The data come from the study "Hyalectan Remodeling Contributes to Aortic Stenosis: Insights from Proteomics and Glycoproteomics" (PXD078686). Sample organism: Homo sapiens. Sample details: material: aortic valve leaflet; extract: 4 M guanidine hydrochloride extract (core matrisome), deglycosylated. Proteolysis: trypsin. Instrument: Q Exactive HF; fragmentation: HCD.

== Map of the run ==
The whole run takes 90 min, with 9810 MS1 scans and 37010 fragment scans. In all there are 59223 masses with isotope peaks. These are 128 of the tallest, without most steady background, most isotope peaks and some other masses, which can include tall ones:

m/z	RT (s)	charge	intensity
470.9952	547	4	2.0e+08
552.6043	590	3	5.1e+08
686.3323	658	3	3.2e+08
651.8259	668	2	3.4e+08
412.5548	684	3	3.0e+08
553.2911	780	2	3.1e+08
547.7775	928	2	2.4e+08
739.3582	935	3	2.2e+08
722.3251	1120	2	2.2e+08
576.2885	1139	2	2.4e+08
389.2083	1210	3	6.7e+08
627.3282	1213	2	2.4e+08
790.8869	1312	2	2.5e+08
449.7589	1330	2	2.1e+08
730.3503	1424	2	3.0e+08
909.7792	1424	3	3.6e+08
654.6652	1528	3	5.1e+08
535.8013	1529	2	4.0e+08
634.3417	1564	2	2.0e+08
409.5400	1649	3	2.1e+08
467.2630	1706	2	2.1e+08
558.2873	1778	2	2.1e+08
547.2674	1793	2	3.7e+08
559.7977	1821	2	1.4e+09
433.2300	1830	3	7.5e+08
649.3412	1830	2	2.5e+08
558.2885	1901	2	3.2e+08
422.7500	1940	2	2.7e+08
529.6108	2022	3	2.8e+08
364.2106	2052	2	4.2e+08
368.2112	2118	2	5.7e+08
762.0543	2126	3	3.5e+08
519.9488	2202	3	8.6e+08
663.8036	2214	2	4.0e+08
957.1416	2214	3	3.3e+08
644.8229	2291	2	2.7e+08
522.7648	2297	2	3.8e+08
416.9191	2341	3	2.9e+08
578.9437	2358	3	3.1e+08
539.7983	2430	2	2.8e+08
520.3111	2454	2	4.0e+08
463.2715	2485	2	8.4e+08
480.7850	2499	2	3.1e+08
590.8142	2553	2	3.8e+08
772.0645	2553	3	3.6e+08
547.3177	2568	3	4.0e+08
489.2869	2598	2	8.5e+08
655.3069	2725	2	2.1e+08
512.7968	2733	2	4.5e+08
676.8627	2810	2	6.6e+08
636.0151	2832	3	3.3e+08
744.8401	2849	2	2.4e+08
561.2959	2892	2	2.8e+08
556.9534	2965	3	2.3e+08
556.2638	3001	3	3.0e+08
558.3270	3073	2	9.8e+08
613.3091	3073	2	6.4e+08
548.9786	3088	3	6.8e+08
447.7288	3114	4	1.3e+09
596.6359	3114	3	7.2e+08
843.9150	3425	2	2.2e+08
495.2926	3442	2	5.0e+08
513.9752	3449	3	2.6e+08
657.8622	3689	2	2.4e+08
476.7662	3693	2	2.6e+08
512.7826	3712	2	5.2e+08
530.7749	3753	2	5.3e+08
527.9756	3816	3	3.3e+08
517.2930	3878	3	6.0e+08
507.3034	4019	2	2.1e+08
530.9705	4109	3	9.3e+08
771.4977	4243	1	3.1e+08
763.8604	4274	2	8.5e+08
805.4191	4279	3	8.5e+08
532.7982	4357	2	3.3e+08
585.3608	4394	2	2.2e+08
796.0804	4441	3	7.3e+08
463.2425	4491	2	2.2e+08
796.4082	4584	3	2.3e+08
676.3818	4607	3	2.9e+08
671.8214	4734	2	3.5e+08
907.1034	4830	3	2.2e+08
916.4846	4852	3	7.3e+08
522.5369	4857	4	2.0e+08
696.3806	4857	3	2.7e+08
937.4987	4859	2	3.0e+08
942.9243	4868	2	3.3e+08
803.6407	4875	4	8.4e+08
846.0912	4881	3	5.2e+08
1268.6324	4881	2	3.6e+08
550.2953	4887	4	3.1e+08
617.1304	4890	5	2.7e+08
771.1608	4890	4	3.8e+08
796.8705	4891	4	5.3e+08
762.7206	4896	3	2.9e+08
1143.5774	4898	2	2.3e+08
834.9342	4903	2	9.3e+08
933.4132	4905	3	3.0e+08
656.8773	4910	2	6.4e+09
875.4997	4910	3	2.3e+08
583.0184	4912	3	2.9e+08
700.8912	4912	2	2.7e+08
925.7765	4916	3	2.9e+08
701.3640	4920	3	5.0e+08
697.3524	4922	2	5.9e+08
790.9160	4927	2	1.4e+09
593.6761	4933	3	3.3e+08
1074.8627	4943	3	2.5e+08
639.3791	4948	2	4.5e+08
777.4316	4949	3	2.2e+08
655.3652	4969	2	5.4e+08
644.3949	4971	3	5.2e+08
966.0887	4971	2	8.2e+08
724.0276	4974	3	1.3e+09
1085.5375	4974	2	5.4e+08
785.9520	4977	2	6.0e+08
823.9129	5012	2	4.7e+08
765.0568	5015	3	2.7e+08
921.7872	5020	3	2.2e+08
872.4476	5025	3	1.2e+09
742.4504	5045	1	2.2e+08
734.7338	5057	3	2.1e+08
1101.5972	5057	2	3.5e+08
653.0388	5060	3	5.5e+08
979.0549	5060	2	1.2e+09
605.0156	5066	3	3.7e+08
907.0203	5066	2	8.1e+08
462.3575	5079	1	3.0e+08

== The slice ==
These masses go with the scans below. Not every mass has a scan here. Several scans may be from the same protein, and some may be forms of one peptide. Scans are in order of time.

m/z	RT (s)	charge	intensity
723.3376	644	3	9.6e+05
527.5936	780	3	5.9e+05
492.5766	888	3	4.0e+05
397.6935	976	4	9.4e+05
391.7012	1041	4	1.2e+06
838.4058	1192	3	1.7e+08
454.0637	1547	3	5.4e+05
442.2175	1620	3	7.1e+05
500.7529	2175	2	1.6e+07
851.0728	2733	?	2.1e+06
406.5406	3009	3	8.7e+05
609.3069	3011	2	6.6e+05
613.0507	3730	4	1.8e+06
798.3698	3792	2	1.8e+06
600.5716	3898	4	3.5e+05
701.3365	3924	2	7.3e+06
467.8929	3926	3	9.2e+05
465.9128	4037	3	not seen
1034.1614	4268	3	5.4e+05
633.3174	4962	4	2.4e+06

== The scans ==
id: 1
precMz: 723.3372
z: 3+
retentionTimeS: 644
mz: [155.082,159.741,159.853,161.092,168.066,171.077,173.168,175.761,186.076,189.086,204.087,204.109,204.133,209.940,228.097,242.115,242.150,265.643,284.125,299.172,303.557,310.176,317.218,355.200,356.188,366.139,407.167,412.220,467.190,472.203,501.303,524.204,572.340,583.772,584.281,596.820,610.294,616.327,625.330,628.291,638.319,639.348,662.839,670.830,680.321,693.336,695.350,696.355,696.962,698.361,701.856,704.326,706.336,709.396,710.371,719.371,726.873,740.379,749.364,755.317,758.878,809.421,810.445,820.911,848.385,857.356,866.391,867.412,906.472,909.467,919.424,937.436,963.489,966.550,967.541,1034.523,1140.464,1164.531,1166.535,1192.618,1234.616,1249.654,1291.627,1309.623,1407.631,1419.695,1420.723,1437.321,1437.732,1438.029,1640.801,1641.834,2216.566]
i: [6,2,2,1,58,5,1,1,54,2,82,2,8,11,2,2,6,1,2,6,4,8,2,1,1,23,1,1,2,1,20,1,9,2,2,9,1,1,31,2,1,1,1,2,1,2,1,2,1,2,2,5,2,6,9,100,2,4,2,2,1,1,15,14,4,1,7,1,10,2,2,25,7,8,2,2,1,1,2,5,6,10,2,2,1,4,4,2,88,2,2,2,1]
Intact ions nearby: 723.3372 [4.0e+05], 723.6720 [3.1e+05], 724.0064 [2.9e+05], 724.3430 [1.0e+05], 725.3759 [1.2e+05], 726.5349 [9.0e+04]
Proposed sequence: STGPEGVTHAPSLGK with O-linked sugar of composition HexNAc2Hex2 (+730.264 Da); the site is not settled
How sure: good, 90%
Not ruled out: none found
Ion assignments:
- y2, 204.133
- y3, 317.218
- y5, 501.303
- y6, 572.340
- y7, 709.396
- y7^2, 355.200
- y8, 810.445
- y12^2, 596.820
- y13, 1249.654
- y13^2, 625.330
- b2, 189.086
- b5, 472.203
- b7, 628.291
- b9, 866.391
- b10, 937.436
- b13, 1234.616
- b14, 1291.627
- y5-H2O^2, 242.150
- y13-H2O^2, 616.327
- b2-H2O, 171.077
- b3-H2O, 228.097
- b9-H2O, 848.385
- b10-H2O, 919.424
- a2, 161.092
- HexNAc-2H2O oxonium, 168.066
- HexNAc-H2O oxonium, 186.076
- HexNAc oxonium, 204.087
- HexHexNAc oxonium, 366.139
- Y0^2, 719.371
- Y1^2, 820.911
- Y0, 1437.732
- Y1, 1640.801
- int(GP), 155.082
- int(GPE), 284.125

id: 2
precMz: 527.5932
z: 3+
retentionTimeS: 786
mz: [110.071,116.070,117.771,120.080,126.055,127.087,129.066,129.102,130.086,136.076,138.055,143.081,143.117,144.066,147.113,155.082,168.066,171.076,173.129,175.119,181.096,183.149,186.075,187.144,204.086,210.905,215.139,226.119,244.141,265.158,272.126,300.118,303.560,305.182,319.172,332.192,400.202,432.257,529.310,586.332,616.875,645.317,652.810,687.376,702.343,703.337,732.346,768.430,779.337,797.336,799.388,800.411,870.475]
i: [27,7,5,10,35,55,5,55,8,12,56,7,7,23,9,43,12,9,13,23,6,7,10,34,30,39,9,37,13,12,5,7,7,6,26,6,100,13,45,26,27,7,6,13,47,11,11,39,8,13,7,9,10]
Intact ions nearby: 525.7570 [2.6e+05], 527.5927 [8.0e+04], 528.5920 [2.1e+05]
Proposed sequence: GPP(+15.99)GESGAAGPTGPIGSR
How sure: speculative, 35%
Not ruled out: none found
Ion assignments:
- y1, 175.119
- y3, 319.172
- y4, 432.257
- y5, 529.310
- y5^2, 265.158
- y6, 586.332
- y7, 687.376
- b2, 155.082
- b10, 797.336
- y2-H2O, 244.141
- b10-H2O, 779.337
- a2, 127.087
- int(AGP), 226.119
- int(P(+15.99)GE), 300.118

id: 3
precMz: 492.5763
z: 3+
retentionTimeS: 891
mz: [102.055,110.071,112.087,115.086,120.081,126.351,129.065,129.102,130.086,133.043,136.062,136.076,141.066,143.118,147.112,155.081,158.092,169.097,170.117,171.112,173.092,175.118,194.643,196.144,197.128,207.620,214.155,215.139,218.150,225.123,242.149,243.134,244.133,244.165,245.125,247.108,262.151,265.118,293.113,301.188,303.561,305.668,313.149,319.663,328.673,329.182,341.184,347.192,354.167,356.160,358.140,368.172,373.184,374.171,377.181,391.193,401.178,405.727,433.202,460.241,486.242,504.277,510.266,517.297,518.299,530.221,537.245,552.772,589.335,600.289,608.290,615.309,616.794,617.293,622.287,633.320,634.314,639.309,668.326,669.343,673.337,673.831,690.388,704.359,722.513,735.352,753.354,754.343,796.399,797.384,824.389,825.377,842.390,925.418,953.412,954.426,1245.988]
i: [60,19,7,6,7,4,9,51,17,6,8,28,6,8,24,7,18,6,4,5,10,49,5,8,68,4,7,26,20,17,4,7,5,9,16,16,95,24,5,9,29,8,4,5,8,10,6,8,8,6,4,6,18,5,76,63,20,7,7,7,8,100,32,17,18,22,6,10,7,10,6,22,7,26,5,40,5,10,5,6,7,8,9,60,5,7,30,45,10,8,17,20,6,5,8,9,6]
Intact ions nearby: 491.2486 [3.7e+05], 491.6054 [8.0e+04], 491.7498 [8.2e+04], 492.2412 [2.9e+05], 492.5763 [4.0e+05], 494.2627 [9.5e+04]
Proposed sequence: Q(+0.98)IC(+57.02)YGIIYGMGAK picked at isotope +1
How sure: speculative, 30%
Not ruled out: ELREGTENERSR, speculative, 10%
Ion assignments for the first candidate:
- y1, 147.112
- y2, 218.150
- y11^2, 616.794
- y12^2, 673.337
- b2, 243.134
- y1-H2O, 129.102
- y1-NH3, 130.086
- b2-H2O, 225.123
- a1, 102.055
- a2, 215.139
- imm(C(cam)), 133.043
- imm(Y), 136.076
- y11^2 iso1, 617.293

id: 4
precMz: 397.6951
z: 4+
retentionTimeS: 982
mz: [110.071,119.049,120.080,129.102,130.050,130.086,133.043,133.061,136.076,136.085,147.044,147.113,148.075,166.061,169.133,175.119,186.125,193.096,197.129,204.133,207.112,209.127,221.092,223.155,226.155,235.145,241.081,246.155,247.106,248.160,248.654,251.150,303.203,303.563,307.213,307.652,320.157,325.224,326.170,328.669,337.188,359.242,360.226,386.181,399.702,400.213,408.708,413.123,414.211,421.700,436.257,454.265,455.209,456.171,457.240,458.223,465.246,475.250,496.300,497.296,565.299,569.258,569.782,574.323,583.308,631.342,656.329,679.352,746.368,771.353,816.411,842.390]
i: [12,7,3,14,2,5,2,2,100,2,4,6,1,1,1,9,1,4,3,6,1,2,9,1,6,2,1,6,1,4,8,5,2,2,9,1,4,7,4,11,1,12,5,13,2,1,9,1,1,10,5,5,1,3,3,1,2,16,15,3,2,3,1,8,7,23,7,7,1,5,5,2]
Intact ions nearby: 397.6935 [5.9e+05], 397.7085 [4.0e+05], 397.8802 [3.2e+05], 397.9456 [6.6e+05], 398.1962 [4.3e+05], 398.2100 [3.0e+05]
Proposed sequence: KPVEEYAN(+0.98)C(+57.02)HLAR
How sure: good, 90%
Not ruled out: none found
Ion assignments:
- y1, 175.119
- y2, 246.155
- y3, 359.242
- y4, 496.300
- y4^2, 248.654
- y5, 656.329
- y5^2, 328.669
- y6, 771.353
- y6^2, 386.181
- y7, 842.390
- y7^2, 421.700
- b2, 226.155
- b3, 325.224
- b4, 454.265
- b5, 583.308
- b6, 746.368
- y5-NH3^2, 320.157
- b2-NH3, 209.127
- b3-H2O, 307.213
- b4-H2O, 436.257
- b5-H2O, 565.299
- int(PV-CO), 169.133
- int(PV), 197.129
- int(HL-CO), 223.155
- int(HL), 251.150
- int(PVE), 326.170
- int(N(+0.98)C(+57.02)H), 413.123
- int(PVEE), 455.209
- imm(H), 110.071
- imm(C(cam)), 133.043
- imm(Y), 136.076

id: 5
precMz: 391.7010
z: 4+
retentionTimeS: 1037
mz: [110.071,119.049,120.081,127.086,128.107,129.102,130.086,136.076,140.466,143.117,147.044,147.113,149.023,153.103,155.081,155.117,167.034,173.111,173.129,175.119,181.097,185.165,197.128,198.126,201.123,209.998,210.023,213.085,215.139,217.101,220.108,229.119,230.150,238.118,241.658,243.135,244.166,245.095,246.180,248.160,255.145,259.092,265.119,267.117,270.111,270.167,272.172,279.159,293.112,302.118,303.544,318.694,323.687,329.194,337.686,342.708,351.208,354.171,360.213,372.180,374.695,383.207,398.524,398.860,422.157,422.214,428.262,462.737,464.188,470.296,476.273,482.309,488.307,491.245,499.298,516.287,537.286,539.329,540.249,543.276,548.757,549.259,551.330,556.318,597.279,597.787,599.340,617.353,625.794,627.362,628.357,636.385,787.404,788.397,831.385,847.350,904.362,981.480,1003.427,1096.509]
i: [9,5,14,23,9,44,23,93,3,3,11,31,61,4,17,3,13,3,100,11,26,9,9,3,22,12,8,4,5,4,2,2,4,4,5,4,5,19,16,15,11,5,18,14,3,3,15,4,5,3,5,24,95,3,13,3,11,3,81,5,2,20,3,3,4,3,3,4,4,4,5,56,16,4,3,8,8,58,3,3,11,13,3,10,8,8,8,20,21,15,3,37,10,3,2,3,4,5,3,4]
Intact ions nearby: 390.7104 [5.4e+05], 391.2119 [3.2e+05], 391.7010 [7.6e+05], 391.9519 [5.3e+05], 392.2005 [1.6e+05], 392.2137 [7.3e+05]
Proposed sequence: GETGPSGPVGPAGAVGPR picked at isotope +1
How sure: fair, 70%
Not ruled out: none found
Ion assignments:
- y1, 175.119
- y2, 272.172
- y3, 329.194
- y4, 428.262
- y5, 499.298
- y6, 556.318
- y7, 627.362
- y2-NH3, 255.145
- b3-H2O, 270.111

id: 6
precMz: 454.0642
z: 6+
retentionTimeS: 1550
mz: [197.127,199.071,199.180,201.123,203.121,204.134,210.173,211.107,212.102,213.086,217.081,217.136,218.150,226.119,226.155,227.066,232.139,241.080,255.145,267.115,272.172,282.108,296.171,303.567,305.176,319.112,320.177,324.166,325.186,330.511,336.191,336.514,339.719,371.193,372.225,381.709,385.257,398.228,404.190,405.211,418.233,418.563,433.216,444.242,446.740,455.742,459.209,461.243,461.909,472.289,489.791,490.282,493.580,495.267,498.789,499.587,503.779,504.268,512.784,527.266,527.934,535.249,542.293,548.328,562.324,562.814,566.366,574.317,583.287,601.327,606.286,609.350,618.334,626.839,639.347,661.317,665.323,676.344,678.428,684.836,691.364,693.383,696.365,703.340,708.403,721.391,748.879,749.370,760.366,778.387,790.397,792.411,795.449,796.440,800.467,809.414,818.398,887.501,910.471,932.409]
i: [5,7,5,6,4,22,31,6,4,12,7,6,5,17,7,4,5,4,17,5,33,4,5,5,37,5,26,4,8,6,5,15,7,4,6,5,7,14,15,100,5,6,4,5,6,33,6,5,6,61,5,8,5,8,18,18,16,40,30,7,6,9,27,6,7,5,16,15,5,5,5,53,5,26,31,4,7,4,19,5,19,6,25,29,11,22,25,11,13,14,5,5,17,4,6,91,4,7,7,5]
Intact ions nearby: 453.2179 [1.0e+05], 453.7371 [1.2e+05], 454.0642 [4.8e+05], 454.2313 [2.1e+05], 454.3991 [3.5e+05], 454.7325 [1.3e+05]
Proposed sequence: KPQVLPHSHVEEDTDPN(+0.98)SVHSIPR
How sure: good, 90%
Not ruled out: none found
Ion assignments:
- y2, 272.172
- y3, 385.257
- y4, 472.289
- y5, 609.350
- y5^2, 305.176
- y7, 795.449
- y7^2, 398.228
- y8, 910.471
- y8^2, 455.742
- y9^2, 504.268
- y9^3, 336.514
- b2, 226.155
- b5, 566.366
- b7, 800.467
- b8, 887.501
- b9^2, 512.784
- b10^2, 562.324
- b11^2, 626.839
- b11^3, 418.233
- b12^2, 691.364
- b12^3, 461.243
- b13^2, 748.879
- b13^3, 499.587
- y2-NH3, 255.145
- y5-H2O^2, 296.171
- y8-H2O^2, 446.740
- y9-H2O^2, 495.267
- b9-H2O^2, 503.779
- b11-NH3^2, 618.334
- b14-H2O^2, 790.397
- int(DT-H2O), 199.071
- int(SI), 201.123
- int(DP), 213.086
- int(DT), 217.081
- int(PQ), 226.119
- int(SHV), 324.166
- int(PQV), 325.186
- int(PHSH), 459.209

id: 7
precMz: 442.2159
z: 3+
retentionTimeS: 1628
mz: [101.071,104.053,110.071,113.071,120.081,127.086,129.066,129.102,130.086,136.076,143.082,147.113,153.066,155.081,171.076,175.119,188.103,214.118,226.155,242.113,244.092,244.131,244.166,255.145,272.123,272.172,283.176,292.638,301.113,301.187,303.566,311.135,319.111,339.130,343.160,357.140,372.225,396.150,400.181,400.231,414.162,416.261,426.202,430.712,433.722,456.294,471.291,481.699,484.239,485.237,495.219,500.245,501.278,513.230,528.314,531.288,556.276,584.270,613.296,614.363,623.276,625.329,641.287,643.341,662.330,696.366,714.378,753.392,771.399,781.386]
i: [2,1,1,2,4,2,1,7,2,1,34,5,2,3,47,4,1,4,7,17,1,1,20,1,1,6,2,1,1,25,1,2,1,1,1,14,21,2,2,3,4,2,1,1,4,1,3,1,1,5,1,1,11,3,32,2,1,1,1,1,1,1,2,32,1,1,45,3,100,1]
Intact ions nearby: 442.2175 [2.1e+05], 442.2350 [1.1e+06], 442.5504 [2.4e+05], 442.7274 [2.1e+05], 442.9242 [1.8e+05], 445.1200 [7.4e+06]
Proposed sequence: not identified

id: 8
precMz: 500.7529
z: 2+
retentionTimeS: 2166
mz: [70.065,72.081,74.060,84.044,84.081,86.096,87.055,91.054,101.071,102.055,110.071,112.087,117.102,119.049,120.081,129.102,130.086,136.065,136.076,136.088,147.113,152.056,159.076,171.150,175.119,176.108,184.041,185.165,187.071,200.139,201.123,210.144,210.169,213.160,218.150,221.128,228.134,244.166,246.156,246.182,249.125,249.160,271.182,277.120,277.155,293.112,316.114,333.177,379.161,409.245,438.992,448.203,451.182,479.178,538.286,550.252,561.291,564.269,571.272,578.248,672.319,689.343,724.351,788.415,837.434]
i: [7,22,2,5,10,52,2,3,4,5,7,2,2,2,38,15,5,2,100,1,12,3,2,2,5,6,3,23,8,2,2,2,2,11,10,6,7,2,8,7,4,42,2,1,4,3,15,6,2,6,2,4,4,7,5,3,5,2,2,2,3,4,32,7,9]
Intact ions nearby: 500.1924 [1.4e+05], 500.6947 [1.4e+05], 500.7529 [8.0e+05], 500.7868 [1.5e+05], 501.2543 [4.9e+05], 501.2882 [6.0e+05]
Proposed sequence: YLGEEYVK
How sure: firm, 99%
Not ruled out: none found
Ion assignments:
- y1, 147.113
- y2, 246.182
- y3, 409.245
- y4, 538.286
- y6, 724.351
- y7, 837.434
- b2, 277.155
- y1-H2O, 129.102
- y1-NH3, 130.086
- a2, 249.160
- int(GE-CO), 159.076
- int(GE), 187.071
- int(EY), 293.112
- int(GEE), 316.114
- int(GEEY), 479.178
- imm(V), 72.081
- imm(E-H2O), 84.044
- imm(K-NH3), 84.081
- imm(L/I), 86.096
- imm(E), 102.055
- imm(Y), 136.076

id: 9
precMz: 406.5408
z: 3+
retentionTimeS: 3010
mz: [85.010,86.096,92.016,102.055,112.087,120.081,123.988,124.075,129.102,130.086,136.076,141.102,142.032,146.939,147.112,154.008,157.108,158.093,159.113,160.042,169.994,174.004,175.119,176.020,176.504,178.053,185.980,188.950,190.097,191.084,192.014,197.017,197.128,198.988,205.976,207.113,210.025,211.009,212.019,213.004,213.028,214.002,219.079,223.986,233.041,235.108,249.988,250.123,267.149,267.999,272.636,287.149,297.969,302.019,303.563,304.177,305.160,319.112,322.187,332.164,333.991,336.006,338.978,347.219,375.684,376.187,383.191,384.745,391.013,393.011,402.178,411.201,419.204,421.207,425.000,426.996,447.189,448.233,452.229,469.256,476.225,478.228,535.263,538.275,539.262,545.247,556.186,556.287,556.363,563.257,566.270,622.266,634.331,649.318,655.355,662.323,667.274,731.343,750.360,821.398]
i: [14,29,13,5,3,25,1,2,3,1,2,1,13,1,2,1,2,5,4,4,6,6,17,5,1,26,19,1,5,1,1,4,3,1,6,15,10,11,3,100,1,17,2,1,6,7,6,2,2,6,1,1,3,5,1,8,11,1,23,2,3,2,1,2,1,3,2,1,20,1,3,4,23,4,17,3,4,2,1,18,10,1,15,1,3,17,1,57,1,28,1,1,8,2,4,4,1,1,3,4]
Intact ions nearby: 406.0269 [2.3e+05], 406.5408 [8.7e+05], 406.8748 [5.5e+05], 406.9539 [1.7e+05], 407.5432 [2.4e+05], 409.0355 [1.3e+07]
Proposed sequence: RFN(+0.98)GSVSFFR
How sure: good, 90%
Not ruled out: none found
Ion assignments:
- y1, 175.119
- y2, 322.187
- y3, 469.256
- y4, 556.287
- y5, 655.355
- b2, 304.177
- b3, 419.204
- b4, 476.225
- b5, 563.257
- b6, 662.323
- y1-H2O, 157.108
- y1-NH3, 158.093
- y2-NH3, 305.160
- y3-NH3, 452.229
- y4-H2O, 538.275
- y4-NH3, 539.262
- b2-NH3, 287.149
- b3-NH3, 402.178
- b5-H2O, 545.247
- b7-H2O, 731.343
- a4, 448.233
- a5, 535.263
- a6, 634.331
- int(SVSF), 421.207
- imm(R-NH3), 112.087
- imm(F), 120.081

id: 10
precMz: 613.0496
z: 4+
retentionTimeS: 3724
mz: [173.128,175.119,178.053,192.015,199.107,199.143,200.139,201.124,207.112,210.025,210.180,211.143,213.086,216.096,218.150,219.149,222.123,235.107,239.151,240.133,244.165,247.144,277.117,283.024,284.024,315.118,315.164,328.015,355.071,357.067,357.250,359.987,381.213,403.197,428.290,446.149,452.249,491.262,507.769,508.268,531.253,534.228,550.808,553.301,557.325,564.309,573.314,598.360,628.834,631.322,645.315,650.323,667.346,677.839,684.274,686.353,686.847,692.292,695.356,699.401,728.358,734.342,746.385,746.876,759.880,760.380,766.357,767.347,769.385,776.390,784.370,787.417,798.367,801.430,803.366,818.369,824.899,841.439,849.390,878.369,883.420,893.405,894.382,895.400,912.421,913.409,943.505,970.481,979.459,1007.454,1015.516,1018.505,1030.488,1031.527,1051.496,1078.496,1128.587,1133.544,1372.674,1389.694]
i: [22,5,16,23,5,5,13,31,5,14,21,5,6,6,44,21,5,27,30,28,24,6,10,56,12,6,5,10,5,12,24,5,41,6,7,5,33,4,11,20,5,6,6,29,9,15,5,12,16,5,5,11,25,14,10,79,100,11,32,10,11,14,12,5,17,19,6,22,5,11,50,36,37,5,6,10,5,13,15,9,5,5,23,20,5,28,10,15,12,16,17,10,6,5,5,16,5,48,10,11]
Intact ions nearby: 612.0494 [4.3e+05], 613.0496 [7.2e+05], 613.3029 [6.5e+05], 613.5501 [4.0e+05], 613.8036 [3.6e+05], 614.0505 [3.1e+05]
Proposed sequence: QKYELRVDLEDFEN(+0.98)NTAYAK picked at isotope +2
How sure: fair, 70%
Not ruled out: QKYELRVDLEDFENN(+0.98)TAYAK picked at isotope +2, speculative, 20%
Ion assignments for the first candidate:
- y2, 218.150
- y3, 381.213
- y4, 452.249
- y5, 553.301
- y6, 667.346
- y15^2, 893.405
- b9^2, 573.314
- b11, 1389.694
- b11^2, 695.356
- y2-H2O, 200.139
- y2-NH3, 201.124
- y6-NH3, 650.323
- y8-NH3, 894.382
- b2-H2O, 239.151
- b2-NH3, 240.133
- b3-NH3, 403.197
- b4-H2O, 531.253
- b5-NH3, 645.315
- b6-NH3, 801.430
- b8-NH3, 1015.516
- b8-H2O^2, 507.769
- b8-NH3^2, 508.268
- b9-NH3, 1128.587
- b9-H2O^2, 564.309
- b10-H2O^2, 628.834
- b11-NH3, 1372.674
- b11-H2O^2, 686.353
- b11-NH3^2, 686.847
- b12-H2O^2, 759.880
- b12-NH3^2, 760.380
- b13-NH3^2, 824.899
- int(AY-CO), 207.112
- int(NT), 216.096
- int(AY), 235.107
- int(FE), 277.117

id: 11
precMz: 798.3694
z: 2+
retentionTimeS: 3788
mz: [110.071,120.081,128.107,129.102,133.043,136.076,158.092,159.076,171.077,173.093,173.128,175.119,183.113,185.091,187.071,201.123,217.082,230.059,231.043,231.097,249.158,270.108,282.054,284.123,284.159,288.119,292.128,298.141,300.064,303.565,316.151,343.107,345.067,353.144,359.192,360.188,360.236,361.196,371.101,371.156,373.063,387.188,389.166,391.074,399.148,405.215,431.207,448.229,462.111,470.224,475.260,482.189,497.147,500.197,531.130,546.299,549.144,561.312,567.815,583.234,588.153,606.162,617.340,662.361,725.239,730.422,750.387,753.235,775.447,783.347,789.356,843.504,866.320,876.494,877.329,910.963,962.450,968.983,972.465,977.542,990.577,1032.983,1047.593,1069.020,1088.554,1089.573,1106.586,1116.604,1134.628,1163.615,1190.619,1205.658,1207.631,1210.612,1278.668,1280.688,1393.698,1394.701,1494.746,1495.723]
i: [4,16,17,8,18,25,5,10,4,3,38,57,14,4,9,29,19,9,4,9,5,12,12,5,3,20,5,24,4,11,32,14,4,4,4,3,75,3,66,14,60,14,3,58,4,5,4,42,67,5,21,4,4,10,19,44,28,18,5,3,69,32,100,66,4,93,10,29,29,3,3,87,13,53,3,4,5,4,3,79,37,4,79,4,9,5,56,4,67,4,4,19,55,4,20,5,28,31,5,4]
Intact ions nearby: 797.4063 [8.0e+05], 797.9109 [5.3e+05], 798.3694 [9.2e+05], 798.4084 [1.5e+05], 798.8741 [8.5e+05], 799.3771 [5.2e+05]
Proposed sequence: C(+39.99)SC(+57.02)ASGFLLAADGKR
How sure: fair, 75%
Not ruled out: none found
Ion assignments:
- y1, 175.119
- y3, 360.236
- y4, 475.260
- y5, 546.299
- y6, 617.340
- y7, 730.422
- y8, 843.504
- y9, 990.577
- y10, 1047.593
- y11, 1134.628
- y11^2, 567.815
- y12, 1205.658
- b2, 231.043
- b3, 391.074
- b4, 462.111
- b5, 549.144
- b6, 606.162
- b7, 753.235
- b8, 866.320
- y1-NH3, 158.092
- y11-H2O, 1116.604
- b3-H2O, 373.063
- b5-H2O, 531.130
- b6-H2O, 588.153
- a7, 725.239
- p-H2O^2, 789.356
- int(AS), 159.076
- int(AD), 187.071
- int(SGF), 292.128
- int(SGFL), 405.215
- imm(F), 120.081
- imm(C(cam)), 133.043

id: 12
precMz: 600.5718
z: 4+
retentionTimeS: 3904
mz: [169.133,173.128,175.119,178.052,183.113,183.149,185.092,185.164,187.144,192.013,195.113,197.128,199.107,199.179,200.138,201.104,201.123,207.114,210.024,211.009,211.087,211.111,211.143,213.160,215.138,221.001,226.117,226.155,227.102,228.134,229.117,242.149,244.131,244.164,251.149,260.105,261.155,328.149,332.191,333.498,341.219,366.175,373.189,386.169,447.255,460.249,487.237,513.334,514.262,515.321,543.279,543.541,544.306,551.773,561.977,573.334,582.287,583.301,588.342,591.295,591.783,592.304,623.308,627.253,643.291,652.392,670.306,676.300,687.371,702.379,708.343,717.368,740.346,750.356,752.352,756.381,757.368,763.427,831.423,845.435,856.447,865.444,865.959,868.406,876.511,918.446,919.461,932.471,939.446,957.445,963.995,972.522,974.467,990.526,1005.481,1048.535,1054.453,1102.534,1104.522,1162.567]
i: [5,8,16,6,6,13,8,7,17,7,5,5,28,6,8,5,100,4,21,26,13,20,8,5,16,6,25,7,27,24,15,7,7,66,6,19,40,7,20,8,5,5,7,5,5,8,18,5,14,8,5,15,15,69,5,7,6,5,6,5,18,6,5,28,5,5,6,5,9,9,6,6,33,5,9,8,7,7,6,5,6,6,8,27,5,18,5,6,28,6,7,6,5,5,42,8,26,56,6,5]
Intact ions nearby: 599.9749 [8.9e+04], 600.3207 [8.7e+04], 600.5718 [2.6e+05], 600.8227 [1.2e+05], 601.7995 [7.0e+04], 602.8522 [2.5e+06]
Proposed sequence: GQPKAAPSVTLFPPSSEELQANK picked at isotope +3
How sure: good, 90%
Not ruled out: none found
Ion assignments:
- y2, 261.155
- y3, 332.191
- y4, 460.249
- y5, 573.334
- y6, 702.379
- y7, 831.423
- y8, 918.446
- y9, 1005.481
- y10, 1102.534
- y10^2, 551.773
- y2-NH3, 244.131
- y11-H2O^2, 591.295
- y11-NH3^2, 591.783
- y16-NH3^2, 865.444
- int(PSSEEL), 643.291

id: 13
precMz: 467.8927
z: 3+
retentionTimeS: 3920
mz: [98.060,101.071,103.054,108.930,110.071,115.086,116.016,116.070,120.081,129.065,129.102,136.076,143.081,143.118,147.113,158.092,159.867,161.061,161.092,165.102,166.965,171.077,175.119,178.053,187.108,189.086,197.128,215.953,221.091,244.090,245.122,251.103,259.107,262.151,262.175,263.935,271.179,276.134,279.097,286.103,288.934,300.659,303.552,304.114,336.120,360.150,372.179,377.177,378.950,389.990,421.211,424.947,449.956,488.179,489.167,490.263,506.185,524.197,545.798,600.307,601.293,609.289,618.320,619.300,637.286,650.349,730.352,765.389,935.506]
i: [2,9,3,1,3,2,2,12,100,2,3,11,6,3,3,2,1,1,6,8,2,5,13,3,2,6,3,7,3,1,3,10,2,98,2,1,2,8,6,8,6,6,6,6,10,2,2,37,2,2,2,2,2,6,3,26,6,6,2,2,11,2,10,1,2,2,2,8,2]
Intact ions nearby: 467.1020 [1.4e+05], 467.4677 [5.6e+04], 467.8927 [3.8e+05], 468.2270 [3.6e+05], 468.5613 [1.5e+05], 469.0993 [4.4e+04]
Proposed sequence: STDYGIFQIN(+0.98)SR
How sure: firm, 99%
Not ruled out: none found
Ion assignments:
- y1, 175.119
- y2, 262.151
- y3, 377.177
- y4, 490.263
- y5, 618.320
- y6, 765.389
- b2, 189.086
- b3, 304.114
- b5, 524.197
- b6, 637.286
- y1-NH3, 158.092
- y2-NH3, 245.122
- y3-NH3, 360.150
- y5-H2O, 600.307
- y5-NH3, 601.293
- y5-H2O^2, 300.659
- b2-H2O, 171.077
- b3-H2O, 286.103
- b5-H2O, 506.185
- a2, 161.092
- a6, 609.289
- int(YG), 221.091
- int(DY-CO), 251.103
- int(FQ), 276.134
- int(DY), 279.097
- int(DYG), 336.120
- imm(Q), 101.071
- imm(F), 120.081
- imm(Y), 136.076

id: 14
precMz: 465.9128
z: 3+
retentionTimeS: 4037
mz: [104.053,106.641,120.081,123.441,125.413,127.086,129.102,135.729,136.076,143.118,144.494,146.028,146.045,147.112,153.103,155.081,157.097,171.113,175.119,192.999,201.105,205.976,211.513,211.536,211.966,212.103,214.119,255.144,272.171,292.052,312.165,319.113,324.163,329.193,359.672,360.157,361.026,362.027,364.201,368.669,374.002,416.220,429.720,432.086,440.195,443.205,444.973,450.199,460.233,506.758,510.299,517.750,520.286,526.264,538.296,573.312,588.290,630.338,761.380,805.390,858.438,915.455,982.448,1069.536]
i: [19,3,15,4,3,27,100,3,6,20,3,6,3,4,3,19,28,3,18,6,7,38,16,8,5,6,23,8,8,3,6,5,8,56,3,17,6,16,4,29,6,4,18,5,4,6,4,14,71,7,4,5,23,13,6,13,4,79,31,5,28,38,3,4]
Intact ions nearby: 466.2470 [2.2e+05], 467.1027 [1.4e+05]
Proposed sequence: GVGLGPGPMGLMGPR
How sure: firm, 99%
Not ruled out: none found
Ion assignments:
- y1, 175.119
- y2, 272.171
- y3, 329.193
- y4, 460.233
- y5, 573.312
- y6, 630.338
- y7, 761.380
- y8, 858.438
- y8^2, 429.720
- y9, 915.455
- y10^2, 506.758
- y11, 1069.536
- b2, 157.097
- b3, 214.119
- b7, 538.296
- y2-NH3, 255.144
- y3-NH3, 312.165
- y4-NH3, 443.205
- b7-H2O, 520.286
- a2, 129.102
- int(GP-CO), 127.086
- int(GL-CO), 143.118
- int(GP), 155.081
- int(GL), 171.113
- int(GPG), 212.103
- int(PGPMG), 440.195
- imm(M), 104.053

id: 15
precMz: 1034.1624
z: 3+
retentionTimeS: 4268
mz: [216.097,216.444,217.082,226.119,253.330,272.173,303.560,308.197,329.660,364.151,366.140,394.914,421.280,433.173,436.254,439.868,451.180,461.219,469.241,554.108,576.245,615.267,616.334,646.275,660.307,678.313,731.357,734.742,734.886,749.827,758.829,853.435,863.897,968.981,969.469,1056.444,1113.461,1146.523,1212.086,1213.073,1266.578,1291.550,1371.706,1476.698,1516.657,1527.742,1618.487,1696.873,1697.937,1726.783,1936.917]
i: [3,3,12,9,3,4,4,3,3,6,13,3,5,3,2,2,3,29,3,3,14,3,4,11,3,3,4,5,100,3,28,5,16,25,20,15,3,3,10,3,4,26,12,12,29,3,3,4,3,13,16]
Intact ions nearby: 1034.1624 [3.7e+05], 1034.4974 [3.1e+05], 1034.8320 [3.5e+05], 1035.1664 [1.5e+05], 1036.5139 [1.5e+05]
Proposed sequence: SEFSQVASNTIPLPLPQPNTC(+57.02)KDN(+0.98)GPC(+57.02)K
How sure: good, 90%
Not ruled out: none found
Ion assignments:
- y4, 461.219
- y5, 576.245
- y11, 1291.550
- y11^2, 646.275
- y13, 1516.657
- y13^2, 758.829
- y15, 1726.783
- y15^2, 863.897
- y17, 1936.917
- y17^2, 968.981
- y22^2, 1212.086
- b2, 217.082
- b3, 364.151
- b4, 451.180
- b6, 678.313
- y13-H2O^2, 749.827
- b4-H2O, 433.173
- b6-H2O, 660.307
- int(SQ), 216.097
- int(PQ), 226.119
- int(PLP), 308.197
- int(IPLP), 421.280
- int(PLPQ), 436.254

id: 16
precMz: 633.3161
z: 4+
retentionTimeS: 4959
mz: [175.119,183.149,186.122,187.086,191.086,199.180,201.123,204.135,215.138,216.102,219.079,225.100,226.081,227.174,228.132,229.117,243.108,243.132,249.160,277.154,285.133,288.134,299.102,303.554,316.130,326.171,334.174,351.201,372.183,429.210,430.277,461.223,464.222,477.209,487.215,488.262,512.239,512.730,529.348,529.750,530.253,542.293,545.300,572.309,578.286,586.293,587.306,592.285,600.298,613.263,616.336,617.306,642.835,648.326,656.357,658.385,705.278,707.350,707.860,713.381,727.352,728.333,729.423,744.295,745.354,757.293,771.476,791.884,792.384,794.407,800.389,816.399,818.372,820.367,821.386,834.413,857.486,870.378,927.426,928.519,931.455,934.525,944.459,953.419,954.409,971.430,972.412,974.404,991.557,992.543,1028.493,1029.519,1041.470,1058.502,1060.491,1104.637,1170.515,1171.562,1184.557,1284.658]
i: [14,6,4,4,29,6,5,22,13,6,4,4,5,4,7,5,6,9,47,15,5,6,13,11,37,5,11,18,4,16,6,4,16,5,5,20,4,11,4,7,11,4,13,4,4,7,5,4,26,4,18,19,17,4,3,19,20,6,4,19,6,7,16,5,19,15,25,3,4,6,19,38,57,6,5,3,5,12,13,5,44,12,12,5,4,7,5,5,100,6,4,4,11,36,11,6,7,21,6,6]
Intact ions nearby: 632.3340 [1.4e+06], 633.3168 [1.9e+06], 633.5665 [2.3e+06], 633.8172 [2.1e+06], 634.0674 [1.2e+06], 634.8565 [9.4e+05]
Proposed sequence: SMGGKEDLIWELLNQAQEHFGK
How sure: firm, 99%
Not ruled out: none found
Ion assignments:
- y2, 204.135
- y3, 351.201
- y4, 488.262
- y5, 617.306
- y6, 745.354
- y7, 816.399
- y8, 944.459
- y9, 1058.502
- y9^2, 529.750
- y10^2, 586.293
- y11, 1284.658
- y11^2, 642.835
- y12^2, 707.350
- y13^2, 800.389
- b2, 219.079
- b5, 461.223
- b7, 705.278
- b8, 818.372
- b9, 931.455
- b19^3, 727.352
- y2-H2O, 186.122
- y3-NH3, 334.174
- y6-NH3, 728.333
- y8-NH3, 927.426
- y8-NH3^2, 464.222
- y9-NH3, 1041.470
- y13-NH3^2, 791.884
- a2, 191.086
- int(IWE), 429.210
- int(LIWE), 542.293
- y13-NH3^2 iso1, 792.384

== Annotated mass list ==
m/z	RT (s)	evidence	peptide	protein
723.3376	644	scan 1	STGPEGVTHAPSLGK + O-linked sugar of composition HexNAc2Hex2 (+730.264 Da) (site open)	FBLN2
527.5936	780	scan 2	GPP(+15.99)GESGAAGPTGPIGSR (only a guess)	COL1A2, if the peptide is right
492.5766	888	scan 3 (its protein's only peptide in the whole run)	Q(+0.98)IC(+57.02)YGIIYGMGAK picked at isotope +1 (only a guess)	POLQ, if the peptide is right (rests on one peptide)
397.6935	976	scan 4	KPVEEYAN(+0.98)C(+57.02)HLAR	TF
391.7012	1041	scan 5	GETGPSGPVGPAGAVGPR picked at isotope +1 (uncertain)	COL1A2, if the peptide is right
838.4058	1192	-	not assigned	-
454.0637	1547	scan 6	KPQVLPHSHVEEDTDPN(+0.98)SVHSIPR	FBLN2
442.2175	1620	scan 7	not assigned	-
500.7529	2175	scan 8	YLGEEYVK	TF
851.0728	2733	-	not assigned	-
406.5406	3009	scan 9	RFN(+0.98)GSVSFFR	MFAP4
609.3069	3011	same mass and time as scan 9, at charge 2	RFN(+0.98)GSVSFFR	MFAP4
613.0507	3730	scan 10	QKYELRVDLEDFEN(+0.98)NTAYAK picked at isotope +2 (uncertain)	MFAP4
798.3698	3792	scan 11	C(+39.99)SC(+57.02)ASGFLLAADGKR (uncertain)	FBLN2, if the peptide is right
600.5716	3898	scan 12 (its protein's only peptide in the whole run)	GQPKAAPSVTLFPPSSEELQANK picked at isotope +3	IGLC2 (or a close relative) (rests on one peptide)
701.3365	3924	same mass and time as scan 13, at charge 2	STDYGIFQIN(+0.98)SR	LYZ
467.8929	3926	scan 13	STDYGIFQIN(+0.98)SR	LYZ
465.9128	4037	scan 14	GVGLGPGPMGLMGPR	COL1A2
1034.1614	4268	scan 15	SEFSQVASNTIPLPLPQPNTC(+57.02)KDN(+0.98)GPC(+57.02)K	FBLN2
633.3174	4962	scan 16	SMGGKEDLIWELLNQAQEHFGK	TF

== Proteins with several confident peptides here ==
- Scans 1, 6 and 15: 3 peptides of Fibulin-2 (FBLN2, P98095). These scans cover residues 350-364, 408-431 and 663-690 of its 1184 residues. Scan 11 may belong here too.
- Scans 4, 8 and 16: 3 peptides of Serotransferrin (TF, P02787). These scans cover residues 274-295, 588-600 and 669-676 of its 698 residues.
- Scans 9 and 10: 2 peptides of Microfibril-associated glycoprotein 4 (MFAP4, P55083). These scans cover residues 85-94 and 124-143 of its 255 residues.